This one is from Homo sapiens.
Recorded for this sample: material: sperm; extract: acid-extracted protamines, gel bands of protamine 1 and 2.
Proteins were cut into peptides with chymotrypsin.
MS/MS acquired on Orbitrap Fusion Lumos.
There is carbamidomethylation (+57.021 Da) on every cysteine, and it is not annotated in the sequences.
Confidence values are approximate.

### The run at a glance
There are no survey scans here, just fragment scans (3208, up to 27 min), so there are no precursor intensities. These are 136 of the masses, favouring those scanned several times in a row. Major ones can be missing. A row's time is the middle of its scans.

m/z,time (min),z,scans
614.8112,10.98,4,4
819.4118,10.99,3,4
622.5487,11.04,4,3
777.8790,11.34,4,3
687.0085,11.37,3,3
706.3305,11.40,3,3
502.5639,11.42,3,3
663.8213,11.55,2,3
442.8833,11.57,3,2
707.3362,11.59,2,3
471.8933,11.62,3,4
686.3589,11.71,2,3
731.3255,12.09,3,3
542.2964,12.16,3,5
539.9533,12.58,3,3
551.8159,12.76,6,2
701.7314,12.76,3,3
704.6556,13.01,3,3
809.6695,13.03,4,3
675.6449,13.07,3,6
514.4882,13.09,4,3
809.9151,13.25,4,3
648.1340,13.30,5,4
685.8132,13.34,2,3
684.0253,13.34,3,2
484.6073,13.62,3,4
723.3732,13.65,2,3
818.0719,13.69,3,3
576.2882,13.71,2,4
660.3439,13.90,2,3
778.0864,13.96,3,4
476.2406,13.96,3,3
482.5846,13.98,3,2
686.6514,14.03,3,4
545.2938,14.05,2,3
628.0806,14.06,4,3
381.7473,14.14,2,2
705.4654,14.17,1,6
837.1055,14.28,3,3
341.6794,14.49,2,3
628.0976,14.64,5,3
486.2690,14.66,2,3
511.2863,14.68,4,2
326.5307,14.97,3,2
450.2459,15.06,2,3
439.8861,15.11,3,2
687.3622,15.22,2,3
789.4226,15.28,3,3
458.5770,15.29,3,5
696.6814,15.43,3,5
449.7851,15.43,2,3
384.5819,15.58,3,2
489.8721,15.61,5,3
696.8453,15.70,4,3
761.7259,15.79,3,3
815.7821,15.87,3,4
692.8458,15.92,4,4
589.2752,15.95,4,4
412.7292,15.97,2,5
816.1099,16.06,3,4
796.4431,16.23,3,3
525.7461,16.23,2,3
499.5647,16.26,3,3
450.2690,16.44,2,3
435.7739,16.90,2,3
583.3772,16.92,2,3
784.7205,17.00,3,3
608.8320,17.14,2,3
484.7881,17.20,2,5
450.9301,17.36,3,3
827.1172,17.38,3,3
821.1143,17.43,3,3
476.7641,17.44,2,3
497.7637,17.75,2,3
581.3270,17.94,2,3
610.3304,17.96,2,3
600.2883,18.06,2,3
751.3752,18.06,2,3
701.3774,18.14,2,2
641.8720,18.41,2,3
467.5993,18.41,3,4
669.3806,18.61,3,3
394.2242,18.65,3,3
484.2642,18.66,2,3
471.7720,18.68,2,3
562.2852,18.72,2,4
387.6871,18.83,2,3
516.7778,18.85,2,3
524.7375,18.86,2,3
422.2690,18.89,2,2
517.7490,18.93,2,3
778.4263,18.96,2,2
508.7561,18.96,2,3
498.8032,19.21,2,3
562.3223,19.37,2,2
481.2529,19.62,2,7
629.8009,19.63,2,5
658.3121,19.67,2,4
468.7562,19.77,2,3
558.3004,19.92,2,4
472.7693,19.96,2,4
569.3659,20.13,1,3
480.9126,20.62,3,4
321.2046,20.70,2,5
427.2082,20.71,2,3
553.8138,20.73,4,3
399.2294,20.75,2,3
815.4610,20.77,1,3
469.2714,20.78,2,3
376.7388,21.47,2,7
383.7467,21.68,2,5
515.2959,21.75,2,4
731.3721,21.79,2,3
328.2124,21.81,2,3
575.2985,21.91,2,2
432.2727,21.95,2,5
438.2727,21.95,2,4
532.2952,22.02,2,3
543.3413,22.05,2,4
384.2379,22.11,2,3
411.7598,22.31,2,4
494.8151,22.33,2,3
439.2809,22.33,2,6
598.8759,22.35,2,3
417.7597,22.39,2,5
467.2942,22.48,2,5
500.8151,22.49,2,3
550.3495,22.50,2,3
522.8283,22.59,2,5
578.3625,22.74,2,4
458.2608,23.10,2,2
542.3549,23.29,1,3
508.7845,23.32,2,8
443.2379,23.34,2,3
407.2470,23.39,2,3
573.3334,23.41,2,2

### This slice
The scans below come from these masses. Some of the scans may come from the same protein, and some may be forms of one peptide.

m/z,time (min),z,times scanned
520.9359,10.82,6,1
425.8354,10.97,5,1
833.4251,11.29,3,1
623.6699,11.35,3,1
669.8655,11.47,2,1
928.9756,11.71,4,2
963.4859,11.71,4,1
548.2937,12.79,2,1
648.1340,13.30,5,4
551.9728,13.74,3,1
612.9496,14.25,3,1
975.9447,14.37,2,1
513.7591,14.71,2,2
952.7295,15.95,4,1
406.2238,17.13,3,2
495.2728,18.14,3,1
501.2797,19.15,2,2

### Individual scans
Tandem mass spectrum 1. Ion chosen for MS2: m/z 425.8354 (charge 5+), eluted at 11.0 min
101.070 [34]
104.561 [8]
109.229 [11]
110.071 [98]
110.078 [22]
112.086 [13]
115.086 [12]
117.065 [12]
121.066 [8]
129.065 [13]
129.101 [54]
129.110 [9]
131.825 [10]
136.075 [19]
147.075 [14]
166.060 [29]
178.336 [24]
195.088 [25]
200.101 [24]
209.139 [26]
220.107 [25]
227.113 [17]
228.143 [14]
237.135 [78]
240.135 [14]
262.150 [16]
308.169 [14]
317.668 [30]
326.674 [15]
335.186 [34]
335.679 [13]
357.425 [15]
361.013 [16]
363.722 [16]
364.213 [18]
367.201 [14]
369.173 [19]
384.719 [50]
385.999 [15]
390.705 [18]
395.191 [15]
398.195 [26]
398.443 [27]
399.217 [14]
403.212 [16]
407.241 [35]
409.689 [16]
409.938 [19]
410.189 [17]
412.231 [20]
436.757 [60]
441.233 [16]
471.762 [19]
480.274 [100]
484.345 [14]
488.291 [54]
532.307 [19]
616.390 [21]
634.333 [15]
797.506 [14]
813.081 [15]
Likeliest peptide: VHGLSKEQTSVSGAQKGRKQ [0.90]
From: Semenogelin-1 (SEMG1, P04279)
Ions assigned: 480.274 -> y9 2+, 110.071 -> immonium H, 237.135 -> b2, 436.757 -> y8 2+, 488.291 -> y4, 407.241 -> b4, 101.070 -> immonium Q, 209.139 -> a2, 616.390 -> y5, 471.762 -> y9-NH3 2+, 364.213 -> y6-NH3 2+, 367.201 -> b7-H2O 2+, 308.169 -> int. HGL, 147.075 -> y1, 112.086 -> immonium R-NH3, 129.065 -> y1-H2O

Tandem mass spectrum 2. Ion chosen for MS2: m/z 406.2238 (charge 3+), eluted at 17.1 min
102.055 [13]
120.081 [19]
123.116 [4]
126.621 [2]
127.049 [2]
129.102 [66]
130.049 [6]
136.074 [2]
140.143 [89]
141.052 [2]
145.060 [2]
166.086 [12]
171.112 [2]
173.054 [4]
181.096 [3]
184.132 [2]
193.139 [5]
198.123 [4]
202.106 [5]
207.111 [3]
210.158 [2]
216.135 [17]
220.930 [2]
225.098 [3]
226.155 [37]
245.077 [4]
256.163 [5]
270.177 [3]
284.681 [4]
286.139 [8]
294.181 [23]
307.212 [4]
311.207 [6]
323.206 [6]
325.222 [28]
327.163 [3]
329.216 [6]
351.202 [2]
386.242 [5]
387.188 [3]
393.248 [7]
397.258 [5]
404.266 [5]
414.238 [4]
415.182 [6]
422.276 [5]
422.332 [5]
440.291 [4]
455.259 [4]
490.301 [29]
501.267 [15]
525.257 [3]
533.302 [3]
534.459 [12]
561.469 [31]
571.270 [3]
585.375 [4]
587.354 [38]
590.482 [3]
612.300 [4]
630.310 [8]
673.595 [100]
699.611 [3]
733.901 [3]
Likeliest peptide: SKIGDEPPKVF [0.99]
From: Myeloid leukemia factor 1 (MLF1, P58340)
Ions assigned: 587.354 -> y5, 490.301 -> y4, 325.222 -> int. PKV, 294.181 -> y5 2+, 120.081 -> immonium F, 216.135 -> b2, 501.267 -> b5, 102.055 -> immonium E, 166.086 -> y1, 286.139 -> int. IGD, 630.310 -> b6, 393.248 -> y3, 323.206 -> int. PPK, 311.207 -> b3-H2O, 329.216 -> b3, 415.182 -> int. IGDE, 386.242 -> b4, 422.276 -> int. PPKV, 198.123 -> b2-H2O, 612.300 -> b6-H2O

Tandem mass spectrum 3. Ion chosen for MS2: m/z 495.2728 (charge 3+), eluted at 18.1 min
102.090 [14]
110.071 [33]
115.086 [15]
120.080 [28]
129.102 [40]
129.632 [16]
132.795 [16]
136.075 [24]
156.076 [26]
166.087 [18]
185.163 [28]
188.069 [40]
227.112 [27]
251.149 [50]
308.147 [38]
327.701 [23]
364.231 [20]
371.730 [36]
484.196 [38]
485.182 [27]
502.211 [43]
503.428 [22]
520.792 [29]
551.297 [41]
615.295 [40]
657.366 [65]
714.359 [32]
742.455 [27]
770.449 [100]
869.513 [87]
Likeliest peptide: VNRLSSLVIQM[+15.9949]AH [0.99]
From: A-kinase anchor protein 4 (AKAP4, Q5JQC9)
Ions assigned: 770.449 -> b7, 869.513 -> b8, 657.366 -> b6, 502.211 -> y4, 615.295 -> y5, 484.196 -> y4-H2O, 308.147 -> y5 2+, 110.071 -> immonium H, 714.359 -> y6, 485.182 -> y4-NH3, 227.112 -> y2, 742.455 -> a7, 156.076 -> y1

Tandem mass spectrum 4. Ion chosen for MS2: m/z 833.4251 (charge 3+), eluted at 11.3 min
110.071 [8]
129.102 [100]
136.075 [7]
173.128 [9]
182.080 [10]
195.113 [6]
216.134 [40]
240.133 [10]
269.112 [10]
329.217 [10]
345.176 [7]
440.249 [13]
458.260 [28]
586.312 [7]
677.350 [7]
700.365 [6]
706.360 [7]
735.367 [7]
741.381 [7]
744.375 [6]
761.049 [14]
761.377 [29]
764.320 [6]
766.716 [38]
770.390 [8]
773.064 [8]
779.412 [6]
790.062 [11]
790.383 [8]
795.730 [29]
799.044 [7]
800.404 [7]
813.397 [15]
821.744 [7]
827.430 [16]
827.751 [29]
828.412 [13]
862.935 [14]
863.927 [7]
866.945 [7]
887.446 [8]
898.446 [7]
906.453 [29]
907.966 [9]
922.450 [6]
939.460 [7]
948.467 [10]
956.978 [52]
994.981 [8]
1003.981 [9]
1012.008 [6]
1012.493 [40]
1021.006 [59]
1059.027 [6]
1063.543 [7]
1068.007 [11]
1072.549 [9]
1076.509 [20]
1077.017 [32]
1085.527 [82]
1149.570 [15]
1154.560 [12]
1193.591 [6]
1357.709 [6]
Likeliest peptide: LSKEQTSVSGAQKGRKQGGSQSSY [0.99]
From: Semenogelin-1 (SEMG1, P04279)
Ions assigned: 1085.527 -> y21 2+, 1021.006 -> y20 2+, 956.978 -> y19 2+, 216.134 -> int. SK, 1012.493 -> y20-NH3 2+, 766.716 -> y22 3+, 1077.017 -> y21-NH3 2+, 761.377 -> y15-NH3 2+, 906.453 -> y18 2+, 795.730 -> y23 3+, 827.751 -> precursor-NH3 3+, 458.260 -> b4, 1076.509 -> y21-H2O 2+, 827.430 -> precursor-H2O 3+, 813.397 -> y16 2+, 1149.570 -> y22 2+, 862.935 -> y17 2+, 440.249 -> b4-H2O, 1154.560 -> y11, 182.080 -> y1, 329.217 -> b3, 269.112 -> y2, 948.467 -> y19-NH3 2+, 173.128 -> a2, 136.075 -> immonium Y, 586.312 -> b5, 741.381 -> y14 2+, 345.176 -> int. SKE, 1063.543 -> b21-NH3 2+, 1012.008 -> y20-H2O 2+, 779.412 -> b15 2+

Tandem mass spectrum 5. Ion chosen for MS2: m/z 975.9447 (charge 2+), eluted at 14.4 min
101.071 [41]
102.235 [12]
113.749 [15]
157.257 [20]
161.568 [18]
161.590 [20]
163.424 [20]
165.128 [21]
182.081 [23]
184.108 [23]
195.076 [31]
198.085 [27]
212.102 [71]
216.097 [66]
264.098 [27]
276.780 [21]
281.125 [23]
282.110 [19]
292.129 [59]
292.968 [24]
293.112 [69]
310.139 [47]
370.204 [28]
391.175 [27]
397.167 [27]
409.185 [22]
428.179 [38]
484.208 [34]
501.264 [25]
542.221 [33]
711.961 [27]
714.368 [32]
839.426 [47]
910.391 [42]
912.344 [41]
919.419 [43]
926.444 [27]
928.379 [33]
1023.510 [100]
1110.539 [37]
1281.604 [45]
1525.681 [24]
Likeliest peptide: NPSQDQGNSPSGKGISSQY [0.99]
From: Semenogelin-1 (SEMG1, P04279)
Ions assigned: 1023.510 -> y10, 212.102 -> b2, 293.112 -> y2-NH3, 216.097 -> int. SQ, 292.129 -> y2-H2O, 310.139 -> y2, 839.426 -> y8, 1281.604 -> y13, 101.071 -> immonium Q, 428.179 -> int. PSQD, 1110.539 -> y11, 484.208 -> y4, 928.379 -> b9, 542.221 -> b5, 195.076 -> b2-NH3, 397.167 -> y3, 926.444 -> y9, 182.081 -> y1, 281.125 -> b3-H2O, 184.108 -> a2, 409.185 -> b4-H2O, 282.110 -> b3-NH3

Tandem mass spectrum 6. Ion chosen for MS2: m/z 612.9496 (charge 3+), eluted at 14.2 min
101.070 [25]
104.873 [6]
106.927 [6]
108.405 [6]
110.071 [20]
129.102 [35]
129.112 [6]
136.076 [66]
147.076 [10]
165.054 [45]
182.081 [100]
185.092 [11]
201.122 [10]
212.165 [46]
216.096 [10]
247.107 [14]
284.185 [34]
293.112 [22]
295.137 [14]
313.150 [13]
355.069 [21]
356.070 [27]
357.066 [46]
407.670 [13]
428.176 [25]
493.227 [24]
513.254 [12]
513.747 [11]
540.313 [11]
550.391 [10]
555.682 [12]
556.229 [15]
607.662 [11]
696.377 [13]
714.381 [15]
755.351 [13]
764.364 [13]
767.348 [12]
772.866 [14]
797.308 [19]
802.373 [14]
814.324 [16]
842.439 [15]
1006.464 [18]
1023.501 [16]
Relative to scan 5, the neutral mass is about 114.05 Da lighter. The peaks in common include that scan's y1 and y10. Shifted by that mass: that scan's b5 to 428.176 (b4 here), b9 to 814.324 (b8 here).
Likeliest peptide: PSQDQGNSPSGKGISSQY [0.90]
From: Semenogelin-1 (SEMG1, P04279)
Ions assigned: 182.081 -> y1, 136.076 -> immonium Y, 101.070 -> immonium Q, 428.176 -> b4, 293.112 -> y2-NH3, 797.308 -> b8-NH3, 1006.464 -> y10-NH3, 1023.501 -> y10, 814.324 -> b8, 556.229 -> b5, 295.137 -> b3-H2O, 764.364 -> b16 2+, 313.150 -> b3, 755.351 -> b16-H2O 2+, 540.313 -> int. PSGKGI, 185.092 -> b2

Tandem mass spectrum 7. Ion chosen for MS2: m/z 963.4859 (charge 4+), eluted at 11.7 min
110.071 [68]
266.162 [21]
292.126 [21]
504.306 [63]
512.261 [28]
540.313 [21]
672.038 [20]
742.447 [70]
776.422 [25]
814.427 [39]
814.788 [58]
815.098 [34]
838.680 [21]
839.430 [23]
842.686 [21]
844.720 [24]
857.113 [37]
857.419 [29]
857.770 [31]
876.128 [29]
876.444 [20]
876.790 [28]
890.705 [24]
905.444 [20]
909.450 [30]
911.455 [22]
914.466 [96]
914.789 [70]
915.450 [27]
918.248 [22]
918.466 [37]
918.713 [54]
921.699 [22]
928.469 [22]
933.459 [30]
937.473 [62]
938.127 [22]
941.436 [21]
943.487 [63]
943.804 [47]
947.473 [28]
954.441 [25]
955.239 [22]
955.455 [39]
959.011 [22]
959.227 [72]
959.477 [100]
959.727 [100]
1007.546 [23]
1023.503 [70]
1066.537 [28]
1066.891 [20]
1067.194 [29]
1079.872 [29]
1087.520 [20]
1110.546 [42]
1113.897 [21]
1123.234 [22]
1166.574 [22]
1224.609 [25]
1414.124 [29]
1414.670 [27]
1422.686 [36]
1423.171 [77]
Likeliest peptide: HRVVIHHKGGKAHRGTQNPSQDQGN[+0.9840]SPSGKGISSQY [0.20]; else HRVVIHHKGGKAHRGTQNPSQDQ[+0.9840]GNSPSGKGISSQY [0.20]; else HRVVIHHKGGKAHRGTQNPSQ[+0.9840]DQGNSPSGKGISSQY [0.20]; else HRVVIHHKGGKAHRGTQN[+0.9840]PSQDQGNSPSGKGISSQY [0.15]
These differ only in where the modification sits.
From: Semenogelin-1 (SEMG1, P04279), if the peptide is right
Ions assigned (first sequence): 959.477 -> precursor-NH3 4+ isotope, 959.727 -> precursor-NH3 4+ 2nd isotope, 914.466 -> b25 3+, 959.227 -> precursor-NH3 4+, 742.447 -> b6, 1023.503 -> y10, 110.071 -> immonium H, 943.487 -> b26 3+, 504.306 -> b8 2+, 1110.546 -> y11, 814.427 -> b22 3+, 857.113 -> b23 3+, 1422.686 -> y28 2+, 876.128 -> b24 3+, 512.261 -> y10 2+, 1066.537 -> b30 3+, 839.430 -> y8, 1007.546 -> b18 2+, 1123.234 -> b32 3+, 540.313 -> int. PSGKGI, 672.038 -> b18 3+

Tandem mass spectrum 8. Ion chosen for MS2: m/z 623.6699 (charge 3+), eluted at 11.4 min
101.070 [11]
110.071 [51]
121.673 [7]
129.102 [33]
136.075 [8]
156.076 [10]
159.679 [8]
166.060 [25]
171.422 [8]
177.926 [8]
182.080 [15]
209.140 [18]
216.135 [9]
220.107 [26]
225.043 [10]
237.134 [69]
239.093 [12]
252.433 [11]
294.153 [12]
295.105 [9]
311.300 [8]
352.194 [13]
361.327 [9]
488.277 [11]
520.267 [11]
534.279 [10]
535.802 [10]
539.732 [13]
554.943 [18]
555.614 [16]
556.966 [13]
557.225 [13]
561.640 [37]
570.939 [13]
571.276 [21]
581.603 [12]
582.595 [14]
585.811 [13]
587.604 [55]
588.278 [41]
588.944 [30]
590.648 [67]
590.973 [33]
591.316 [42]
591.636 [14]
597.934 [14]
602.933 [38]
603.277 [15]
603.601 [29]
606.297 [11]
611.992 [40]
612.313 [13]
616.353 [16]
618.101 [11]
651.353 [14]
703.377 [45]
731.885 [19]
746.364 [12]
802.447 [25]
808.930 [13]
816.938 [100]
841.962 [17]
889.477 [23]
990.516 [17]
Likeliest peptide: VHGLSKEQTSVSGAQKGR [0.90]
From: Semenogelin-1 (SEMG1, P04279)
Ions assigned: 816.938 -> y16 2+, 237.134 -> b2, 590.648 -> y17 3+, 110.071 -> immonium H, 703.377 -> y7, 802.447 -> y8, 889.477 -> y9, 731.885 -> y14 2+, 209.140 -> a2, 990.516 -> y10, 616.353 -> y6, 352.194 -> y7 2+, 294.153 -> b3, 101.070 -> immonium Q, 534.279 -> b10 2+

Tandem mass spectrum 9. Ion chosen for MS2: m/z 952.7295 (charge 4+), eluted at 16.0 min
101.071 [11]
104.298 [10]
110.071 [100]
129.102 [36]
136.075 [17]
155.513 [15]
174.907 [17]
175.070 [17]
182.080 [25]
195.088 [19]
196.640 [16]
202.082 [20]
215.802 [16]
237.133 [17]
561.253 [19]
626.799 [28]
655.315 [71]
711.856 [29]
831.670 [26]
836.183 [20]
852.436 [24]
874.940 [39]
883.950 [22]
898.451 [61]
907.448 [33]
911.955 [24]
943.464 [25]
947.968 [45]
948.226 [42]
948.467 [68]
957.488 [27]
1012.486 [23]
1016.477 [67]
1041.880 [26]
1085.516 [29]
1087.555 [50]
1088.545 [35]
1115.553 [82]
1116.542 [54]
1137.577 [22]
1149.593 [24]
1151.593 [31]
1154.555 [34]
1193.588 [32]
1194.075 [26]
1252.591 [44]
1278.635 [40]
Likeliest peptide: SNTEERLWVHGLSKEQTSVSGAQKGRKQGGSQSSY selected as M+1 [0.90]
From: Semenogelin-1 (SEMG1, P04279)
Ions assigned: 110.071 -> immonium H, 1115.553 -> b9, 655.315 -> b11 2+, 948.467 -> y19-NH3 2+, 1016.477 -> b8, 1087.555 -> a9, 947.968 -> b16 2+, 1252.591 -> b10, 948.226 -> precursor-NH3 4+, 874.940 -> b15-H2O 2+, 1154.555 -> y11, 1085.516 -> y21 2+, 711.856 -> b12 2+, 626.799 -> b10 2+, 182.080 -> y1, 852.436 -> y25 3+, 1149.593 -> y22 2+, 1012.486 -> y20-NH3 2+, 883.950 -> b15 2+, 202.082 -> b2, 195.088 -> int. HG, 136.075 -> immonium Y, 237.133 -> int. VH, 175.070 -> int. SS, 101.071 -> immonium Q

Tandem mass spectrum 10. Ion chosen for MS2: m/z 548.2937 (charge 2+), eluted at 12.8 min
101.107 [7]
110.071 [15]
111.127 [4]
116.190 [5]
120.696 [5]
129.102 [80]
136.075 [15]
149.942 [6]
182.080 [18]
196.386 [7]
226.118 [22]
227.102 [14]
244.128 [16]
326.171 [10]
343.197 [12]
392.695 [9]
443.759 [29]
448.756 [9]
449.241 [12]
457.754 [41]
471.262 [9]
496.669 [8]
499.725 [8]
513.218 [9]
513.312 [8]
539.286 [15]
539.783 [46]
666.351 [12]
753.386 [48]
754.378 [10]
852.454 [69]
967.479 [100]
Likeliest peptide: KDVSQRSIY [0.99]
From: Semenogelin-1 (SEMG1, P04279)
Ions assigned: 967.479 -> y8, 852.454 -> y7, 753.386 -> y6, 539.783 -> precursor-NH3 2+, 457.754 -> b8 2+, 226.118 -> b2-H2O, 182.080 -> y1, 244.128 -> b2, 539.286 -> precursor-H2O 2+, 136.075 -> immonium Y, 227.102 -> b2-NH3, 449.241 -> b8-NH3 2+, 666.351 -> y5, 343.197 -> b3, 326.171 -> b3-NH3, 471.262 -> int. VSQR, 392.695 -> b7-NH3 2+, 101.107 -> a1

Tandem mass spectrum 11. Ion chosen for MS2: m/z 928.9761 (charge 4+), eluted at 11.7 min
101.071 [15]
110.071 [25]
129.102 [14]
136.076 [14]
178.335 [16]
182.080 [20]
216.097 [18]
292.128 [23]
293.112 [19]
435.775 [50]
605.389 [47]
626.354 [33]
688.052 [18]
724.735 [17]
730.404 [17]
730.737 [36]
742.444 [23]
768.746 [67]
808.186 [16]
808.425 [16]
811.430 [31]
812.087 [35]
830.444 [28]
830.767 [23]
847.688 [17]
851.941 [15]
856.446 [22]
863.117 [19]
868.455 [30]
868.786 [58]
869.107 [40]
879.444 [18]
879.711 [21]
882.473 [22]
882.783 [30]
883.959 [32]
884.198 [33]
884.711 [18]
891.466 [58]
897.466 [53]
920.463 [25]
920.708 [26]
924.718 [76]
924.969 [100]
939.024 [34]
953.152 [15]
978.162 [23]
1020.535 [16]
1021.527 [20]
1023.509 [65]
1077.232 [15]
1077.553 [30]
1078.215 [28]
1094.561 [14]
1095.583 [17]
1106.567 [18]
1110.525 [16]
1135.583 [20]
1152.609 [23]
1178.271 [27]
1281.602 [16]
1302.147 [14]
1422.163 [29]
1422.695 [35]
Against scan 5, this peptide measures about 1762.00 Da heavier. Recurring here: scan 5's y1, y10, y11 and y13.
Likeliest peptide: RVVIHHKGGKAHRGTQNPSQDQGNSPSGKGISSQY [0.90]
From: Semenogelin-1 (SEMG1, P04279)
Ions assigned: 924.969 -> precursor-NH3 4+ isotope, 924.718 -> precursor-NH3 4+, 768.746 -> b21 3+, 1023.509 -> y10, 868.786 -> b24 3+ isotope, 897.466 -> b25 3+, 435.775 -> b7 2+, 605.389 -> b5, 730.737 -> b20 3+ isotope, 939.024 -> b17 2+, 626.354 -> b17 3+, 811.430 -> b22 3+, 868.455 -> b24 3+, 1422.163 -> y28 2+, 830.444 -> b23 3+, 110.071 -> immonium H, 1152.609 -> b21 2+, 292.128 -> y2-H2O, 742.444 -> b6, 182.080 -> y1, 293.112 -> y2-NH3, 216.097 -> int. SQ, 730.404 -> b20 3+, 1020.535 -> b29 3+, 1281.602 -> y13, 1110.525 -> y11, 1077.232 -> b31 3+, 101.071 -> immonium Q, 136.076 -> immonium Y

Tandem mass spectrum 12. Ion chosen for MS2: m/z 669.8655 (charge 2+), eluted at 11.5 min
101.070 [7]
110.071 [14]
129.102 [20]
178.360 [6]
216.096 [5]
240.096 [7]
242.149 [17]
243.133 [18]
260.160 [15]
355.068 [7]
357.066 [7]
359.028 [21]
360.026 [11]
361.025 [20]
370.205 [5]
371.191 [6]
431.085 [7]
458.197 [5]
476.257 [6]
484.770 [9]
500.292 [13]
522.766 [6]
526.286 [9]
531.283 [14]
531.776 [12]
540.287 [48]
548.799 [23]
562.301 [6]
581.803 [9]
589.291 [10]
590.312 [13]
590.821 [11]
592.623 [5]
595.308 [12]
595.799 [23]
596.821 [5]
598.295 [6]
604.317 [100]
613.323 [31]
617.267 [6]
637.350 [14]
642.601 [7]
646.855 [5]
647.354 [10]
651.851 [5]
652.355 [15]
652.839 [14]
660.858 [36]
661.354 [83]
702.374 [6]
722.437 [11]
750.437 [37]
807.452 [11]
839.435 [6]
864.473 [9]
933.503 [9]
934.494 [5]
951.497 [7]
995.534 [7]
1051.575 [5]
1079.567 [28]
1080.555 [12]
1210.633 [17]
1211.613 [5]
Likeliest peptide: KSQRHLGGSQQL [0.99]
From: Semenogelin-1 (SEMG1, P04279)
Ions assigned: 604.317 -> b11 2+, 661.354 -> precursor-NH3 2+, 540.287 -> b10 2+, 750.437 -> b6, 660.858 -> precursor-H2O 2+, 1079.567 -> b10, 595.799 -> b11-NH3 2+, 243.133 -> y2-NH3, 242.149 -> y2-H2O, 1210.633 -> y11, 260.160 -> y2, 637.350 -> b5, 110.071 -> immonium H, 531.283 -> b10-H2O 2+, 500.292 -> b4, 595.308 -> b11-H2O 2+, 531.776 -> b10-NH3 2+, 722.437 -> a6, 807.452 -> b7, 589.291 -> y6, 864.473 -> b8, 933.503 -> b9-H2O, 951.497 -> b9, 101.070 -> immonium Q, 995.534 -> y9, 702.374 -> y7, 839.435 -> y8, 371.191 -> y3-NH3, 562.301 -> y10 2+, 476.257 -> b9 2+, 216.096 -> int. SQ, 934.494 -> b9-NH3, 370.205 -> y3-H2O, 1051.575 -> a10

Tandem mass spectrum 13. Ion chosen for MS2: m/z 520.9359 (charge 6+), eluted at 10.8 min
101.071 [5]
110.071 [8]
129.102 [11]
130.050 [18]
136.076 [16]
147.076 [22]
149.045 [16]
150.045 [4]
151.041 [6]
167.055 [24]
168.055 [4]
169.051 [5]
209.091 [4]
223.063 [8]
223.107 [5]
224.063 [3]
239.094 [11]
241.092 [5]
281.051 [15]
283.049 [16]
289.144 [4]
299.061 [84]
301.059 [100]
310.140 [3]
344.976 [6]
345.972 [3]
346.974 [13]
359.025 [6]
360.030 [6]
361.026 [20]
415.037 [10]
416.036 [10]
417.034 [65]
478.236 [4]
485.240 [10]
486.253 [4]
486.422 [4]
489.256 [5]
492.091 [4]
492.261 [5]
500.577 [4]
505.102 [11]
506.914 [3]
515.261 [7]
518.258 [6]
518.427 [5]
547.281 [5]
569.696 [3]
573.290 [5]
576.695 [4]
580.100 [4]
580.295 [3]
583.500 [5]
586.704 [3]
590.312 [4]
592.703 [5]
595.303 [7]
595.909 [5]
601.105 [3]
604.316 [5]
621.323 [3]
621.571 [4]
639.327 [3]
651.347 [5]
Likeliest peptide: NKNQHQTKNLNQDQQHGRKANKISYQ [0.60]
From: Semenogelin-1 (SEMG1, P04279), if the peptide is right
Ions assigned: 147.076 -> y1, 130.050 -> y1-NH3, 136.076 -> immonium Y, 485.240 -> b4, 110.071 -> immonium H, 595.303 -> b10-NH3 2+, 101.071 -> immonium Q, 547.281 -> b9 2+, 651.347 -> y11 2+, 621.323 -> y5-NH3, 310.140 -> y2

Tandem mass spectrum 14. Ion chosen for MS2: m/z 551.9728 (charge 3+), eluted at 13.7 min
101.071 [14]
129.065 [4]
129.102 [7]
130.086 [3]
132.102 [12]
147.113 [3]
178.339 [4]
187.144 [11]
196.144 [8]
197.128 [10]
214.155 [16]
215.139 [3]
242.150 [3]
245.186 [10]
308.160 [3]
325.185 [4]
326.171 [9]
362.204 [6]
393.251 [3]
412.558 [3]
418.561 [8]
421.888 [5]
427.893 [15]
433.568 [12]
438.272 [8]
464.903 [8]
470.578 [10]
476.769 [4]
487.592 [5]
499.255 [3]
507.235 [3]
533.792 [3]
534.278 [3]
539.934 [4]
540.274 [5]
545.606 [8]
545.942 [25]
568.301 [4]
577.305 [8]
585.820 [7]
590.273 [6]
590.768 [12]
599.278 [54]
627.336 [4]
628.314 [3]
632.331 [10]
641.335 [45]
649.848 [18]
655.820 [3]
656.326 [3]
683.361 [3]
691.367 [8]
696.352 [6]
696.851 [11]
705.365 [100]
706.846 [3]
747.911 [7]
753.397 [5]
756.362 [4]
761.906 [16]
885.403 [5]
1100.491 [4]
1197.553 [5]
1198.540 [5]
Likeliest peptide: TTKSQRHLGGSQQLL [0.90]
From: Semenogelin-1 (SEMG1, P04279)
Ions assigned: 705.365 -> b13 2+, 641.335 -> b12 2+, 761.906 -> b14 2+, 101.071 -> immonium Q, 132.102 -> y1, 696.851 -> b13-NH3 2+, 632.331 -> b12-H2O 2+, 245.186 -> y2, 577.305 -> b11 2+, 753.397 -> b14-NH3 2+, 476.769 -> b8 2+, 568.301 -> b11-H2O 2+, 533.792 -> b10 2+

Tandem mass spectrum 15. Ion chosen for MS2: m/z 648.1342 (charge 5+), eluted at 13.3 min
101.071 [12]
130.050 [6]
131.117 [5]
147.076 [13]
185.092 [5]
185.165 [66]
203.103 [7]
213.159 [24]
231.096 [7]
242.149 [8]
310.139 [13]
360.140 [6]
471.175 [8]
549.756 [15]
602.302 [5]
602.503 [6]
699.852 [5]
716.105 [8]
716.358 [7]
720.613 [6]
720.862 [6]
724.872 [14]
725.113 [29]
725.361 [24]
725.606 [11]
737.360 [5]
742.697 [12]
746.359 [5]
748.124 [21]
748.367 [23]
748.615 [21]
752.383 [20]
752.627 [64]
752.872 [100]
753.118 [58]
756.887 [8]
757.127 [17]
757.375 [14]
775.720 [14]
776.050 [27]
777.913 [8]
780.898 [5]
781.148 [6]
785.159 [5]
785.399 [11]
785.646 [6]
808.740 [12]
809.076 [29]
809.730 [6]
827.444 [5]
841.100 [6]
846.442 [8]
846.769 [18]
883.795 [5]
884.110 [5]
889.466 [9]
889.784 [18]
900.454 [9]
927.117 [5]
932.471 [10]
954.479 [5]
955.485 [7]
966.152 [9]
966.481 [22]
Likeliest peptide: EEANADLEVKIRDWYQRQRPAEIKDY selected as M+1 [0.55]
From: Keratin, type I cytoskeletal 14 (KRT14, P02533) (or a close relative), a common contaminant, if the peptide is right
Ions assigned: 101.071 -> immonium Q, 231.096 -> a2

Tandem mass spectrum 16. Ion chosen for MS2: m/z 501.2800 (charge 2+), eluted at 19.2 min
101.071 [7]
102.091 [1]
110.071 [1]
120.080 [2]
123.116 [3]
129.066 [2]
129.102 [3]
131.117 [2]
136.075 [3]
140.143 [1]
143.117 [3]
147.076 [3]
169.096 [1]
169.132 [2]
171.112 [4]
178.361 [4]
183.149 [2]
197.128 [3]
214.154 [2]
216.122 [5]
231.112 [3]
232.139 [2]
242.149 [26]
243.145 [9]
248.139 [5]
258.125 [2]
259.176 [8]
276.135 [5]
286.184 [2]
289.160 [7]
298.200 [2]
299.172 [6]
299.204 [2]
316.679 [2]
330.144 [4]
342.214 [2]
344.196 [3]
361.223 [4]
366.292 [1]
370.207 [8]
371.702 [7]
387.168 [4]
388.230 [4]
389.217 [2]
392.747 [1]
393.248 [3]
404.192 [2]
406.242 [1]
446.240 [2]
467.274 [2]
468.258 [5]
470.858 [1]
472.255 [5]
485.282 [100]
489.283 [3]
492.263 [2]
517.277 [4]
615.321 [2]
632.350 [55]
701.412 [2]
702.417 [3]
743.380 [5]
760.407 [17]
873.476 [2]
Likeliest peptide: KM[+15.9949]QLPVNR [0.90]
Ions assigned: 485.282 -> y4, 243.145 -> y4 2+, 289.160 -> y2, 101.071 -> immonium Q, 276.135 -> b2, 248.139 -> a2, 468.258 -> y4-NH3, 388.230 -> y3, 517.277 -> b4, 387.168 -> b3-NH3, 489.283 -> a4, 258.125 -> b2-H2O, 467.274 -> y4-H2O, 404.192 -> b3

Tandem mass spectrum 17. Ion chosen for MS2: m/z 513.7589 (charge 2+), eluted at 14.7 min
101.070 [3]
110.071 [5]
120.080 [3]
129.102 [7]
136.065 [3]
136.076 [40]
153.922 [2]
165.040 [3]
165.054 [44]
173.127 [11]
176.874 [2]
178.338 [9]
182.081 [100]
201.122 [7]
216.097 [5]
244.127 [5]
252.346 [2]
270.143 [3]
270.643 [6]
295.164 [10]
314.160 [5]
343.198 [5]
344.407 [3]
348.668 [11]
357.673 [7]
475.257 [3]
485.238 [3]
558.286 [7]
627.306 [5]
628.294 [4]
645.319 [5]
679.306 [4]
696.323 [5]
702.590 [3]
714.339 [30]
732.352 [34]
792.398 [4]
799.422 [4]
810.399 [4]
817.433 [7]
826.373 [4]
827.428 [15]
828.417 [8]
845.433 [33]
Likeliest peptide: KDVSQSSIY [0.99]
From: Semenogelin-1 (SEMG1, P04279)
Ions assigned: 182.081 -> y1, 136.076 -> immonium Y, 732.352 -> b7, 845.433 -> b8, 714.339 -> b7-H2O, 827.428 -> b8-H2O, 173.127 -> int. SI-CO, 295.164 -> y2, 201.122 -> int. SI, 357.673 -> b7-H2O 2+, 558.286 -> b5, 270.643 -> b5-H2O 2+, 343.198 -> b3, 627.306 -> b6-H2O, 314.160 -> b6-H2O 2+, 244.127 -> b2, 216.097 -> int. SQ, 645.319 -> b6, 628.294 -> b6-NH3, 101.070 -> immonium Q

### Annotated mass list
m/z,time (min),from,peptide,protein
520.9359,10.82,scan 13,NKNQHQTKNLNQDQQHGRKANKISYQ (uncertain),"SEMG1, if the peptide is right"
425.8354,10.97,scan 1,VHGLSKEQTSVSGAQKGRKQ,SEMG1
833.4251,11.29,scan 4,LSKEQTSVSGAQKGRKQGGSQSSY,SEMG1
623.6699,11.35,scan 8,VHGLSKEQTSVSGAQKGR,SEMG1
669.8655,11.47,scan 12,KSQRHLGGSQQL,SEMG1
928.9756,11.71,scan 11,RVVIHHKGGKAHRGTQNPSQDQGNSPSGKGISSQY,SEMG1
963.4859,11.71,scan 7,HRVVIHHKGGKAHRGTQNPSQDQGN[+0.9840]SPSGKGISSQY (only a guess),"SEMG1, if the peptide is right"
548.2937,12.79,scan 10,KDVSQRSIY,SEMG1
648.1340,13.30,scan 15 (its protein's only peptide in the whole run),EEANADLEVKIRDWYQRQRPAEIKDY selected as M+1 (uncertain),"KRT14 (or a close relative), a contaminant, if the peptide is right (rests on one peptide)"
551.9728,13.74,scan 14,TTKSQRHLGGSQQLL,SEMG1
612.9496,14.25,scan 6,PSQDQGNSPSGKGISSQY,SEMG1
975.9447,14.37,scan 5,NPSQDQGNSPSGKGISSQY,SEMG1
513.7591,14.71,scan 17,KDVSQSSIY,SEMG1
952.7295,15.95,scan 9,SNTEERLWVHGLSKEQTSVSGAQKGRKQGGSQSSY selected as M+1,SEMG1
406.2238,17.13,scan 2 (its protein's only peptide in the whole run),SKIGDEPPKVF,MLF1 (rests on one peptide)
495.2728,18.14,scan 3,VNRLSSLVIQM[+15.9949]AH,AKAP4
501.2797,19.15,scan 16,KM[+15.9949]QLPVNR,-

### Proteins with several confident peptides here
- Scans 1, 4, 5, 6, 8, 9, 10, 11, 12, 14 and 17: 11 peptides of Semenogelin-1 (SEMG1, P04279). These scans cover residues 93-107, 125-194, 307-315 and 367-375 of its 462 residues. Scans 7 and 13 may belong here too.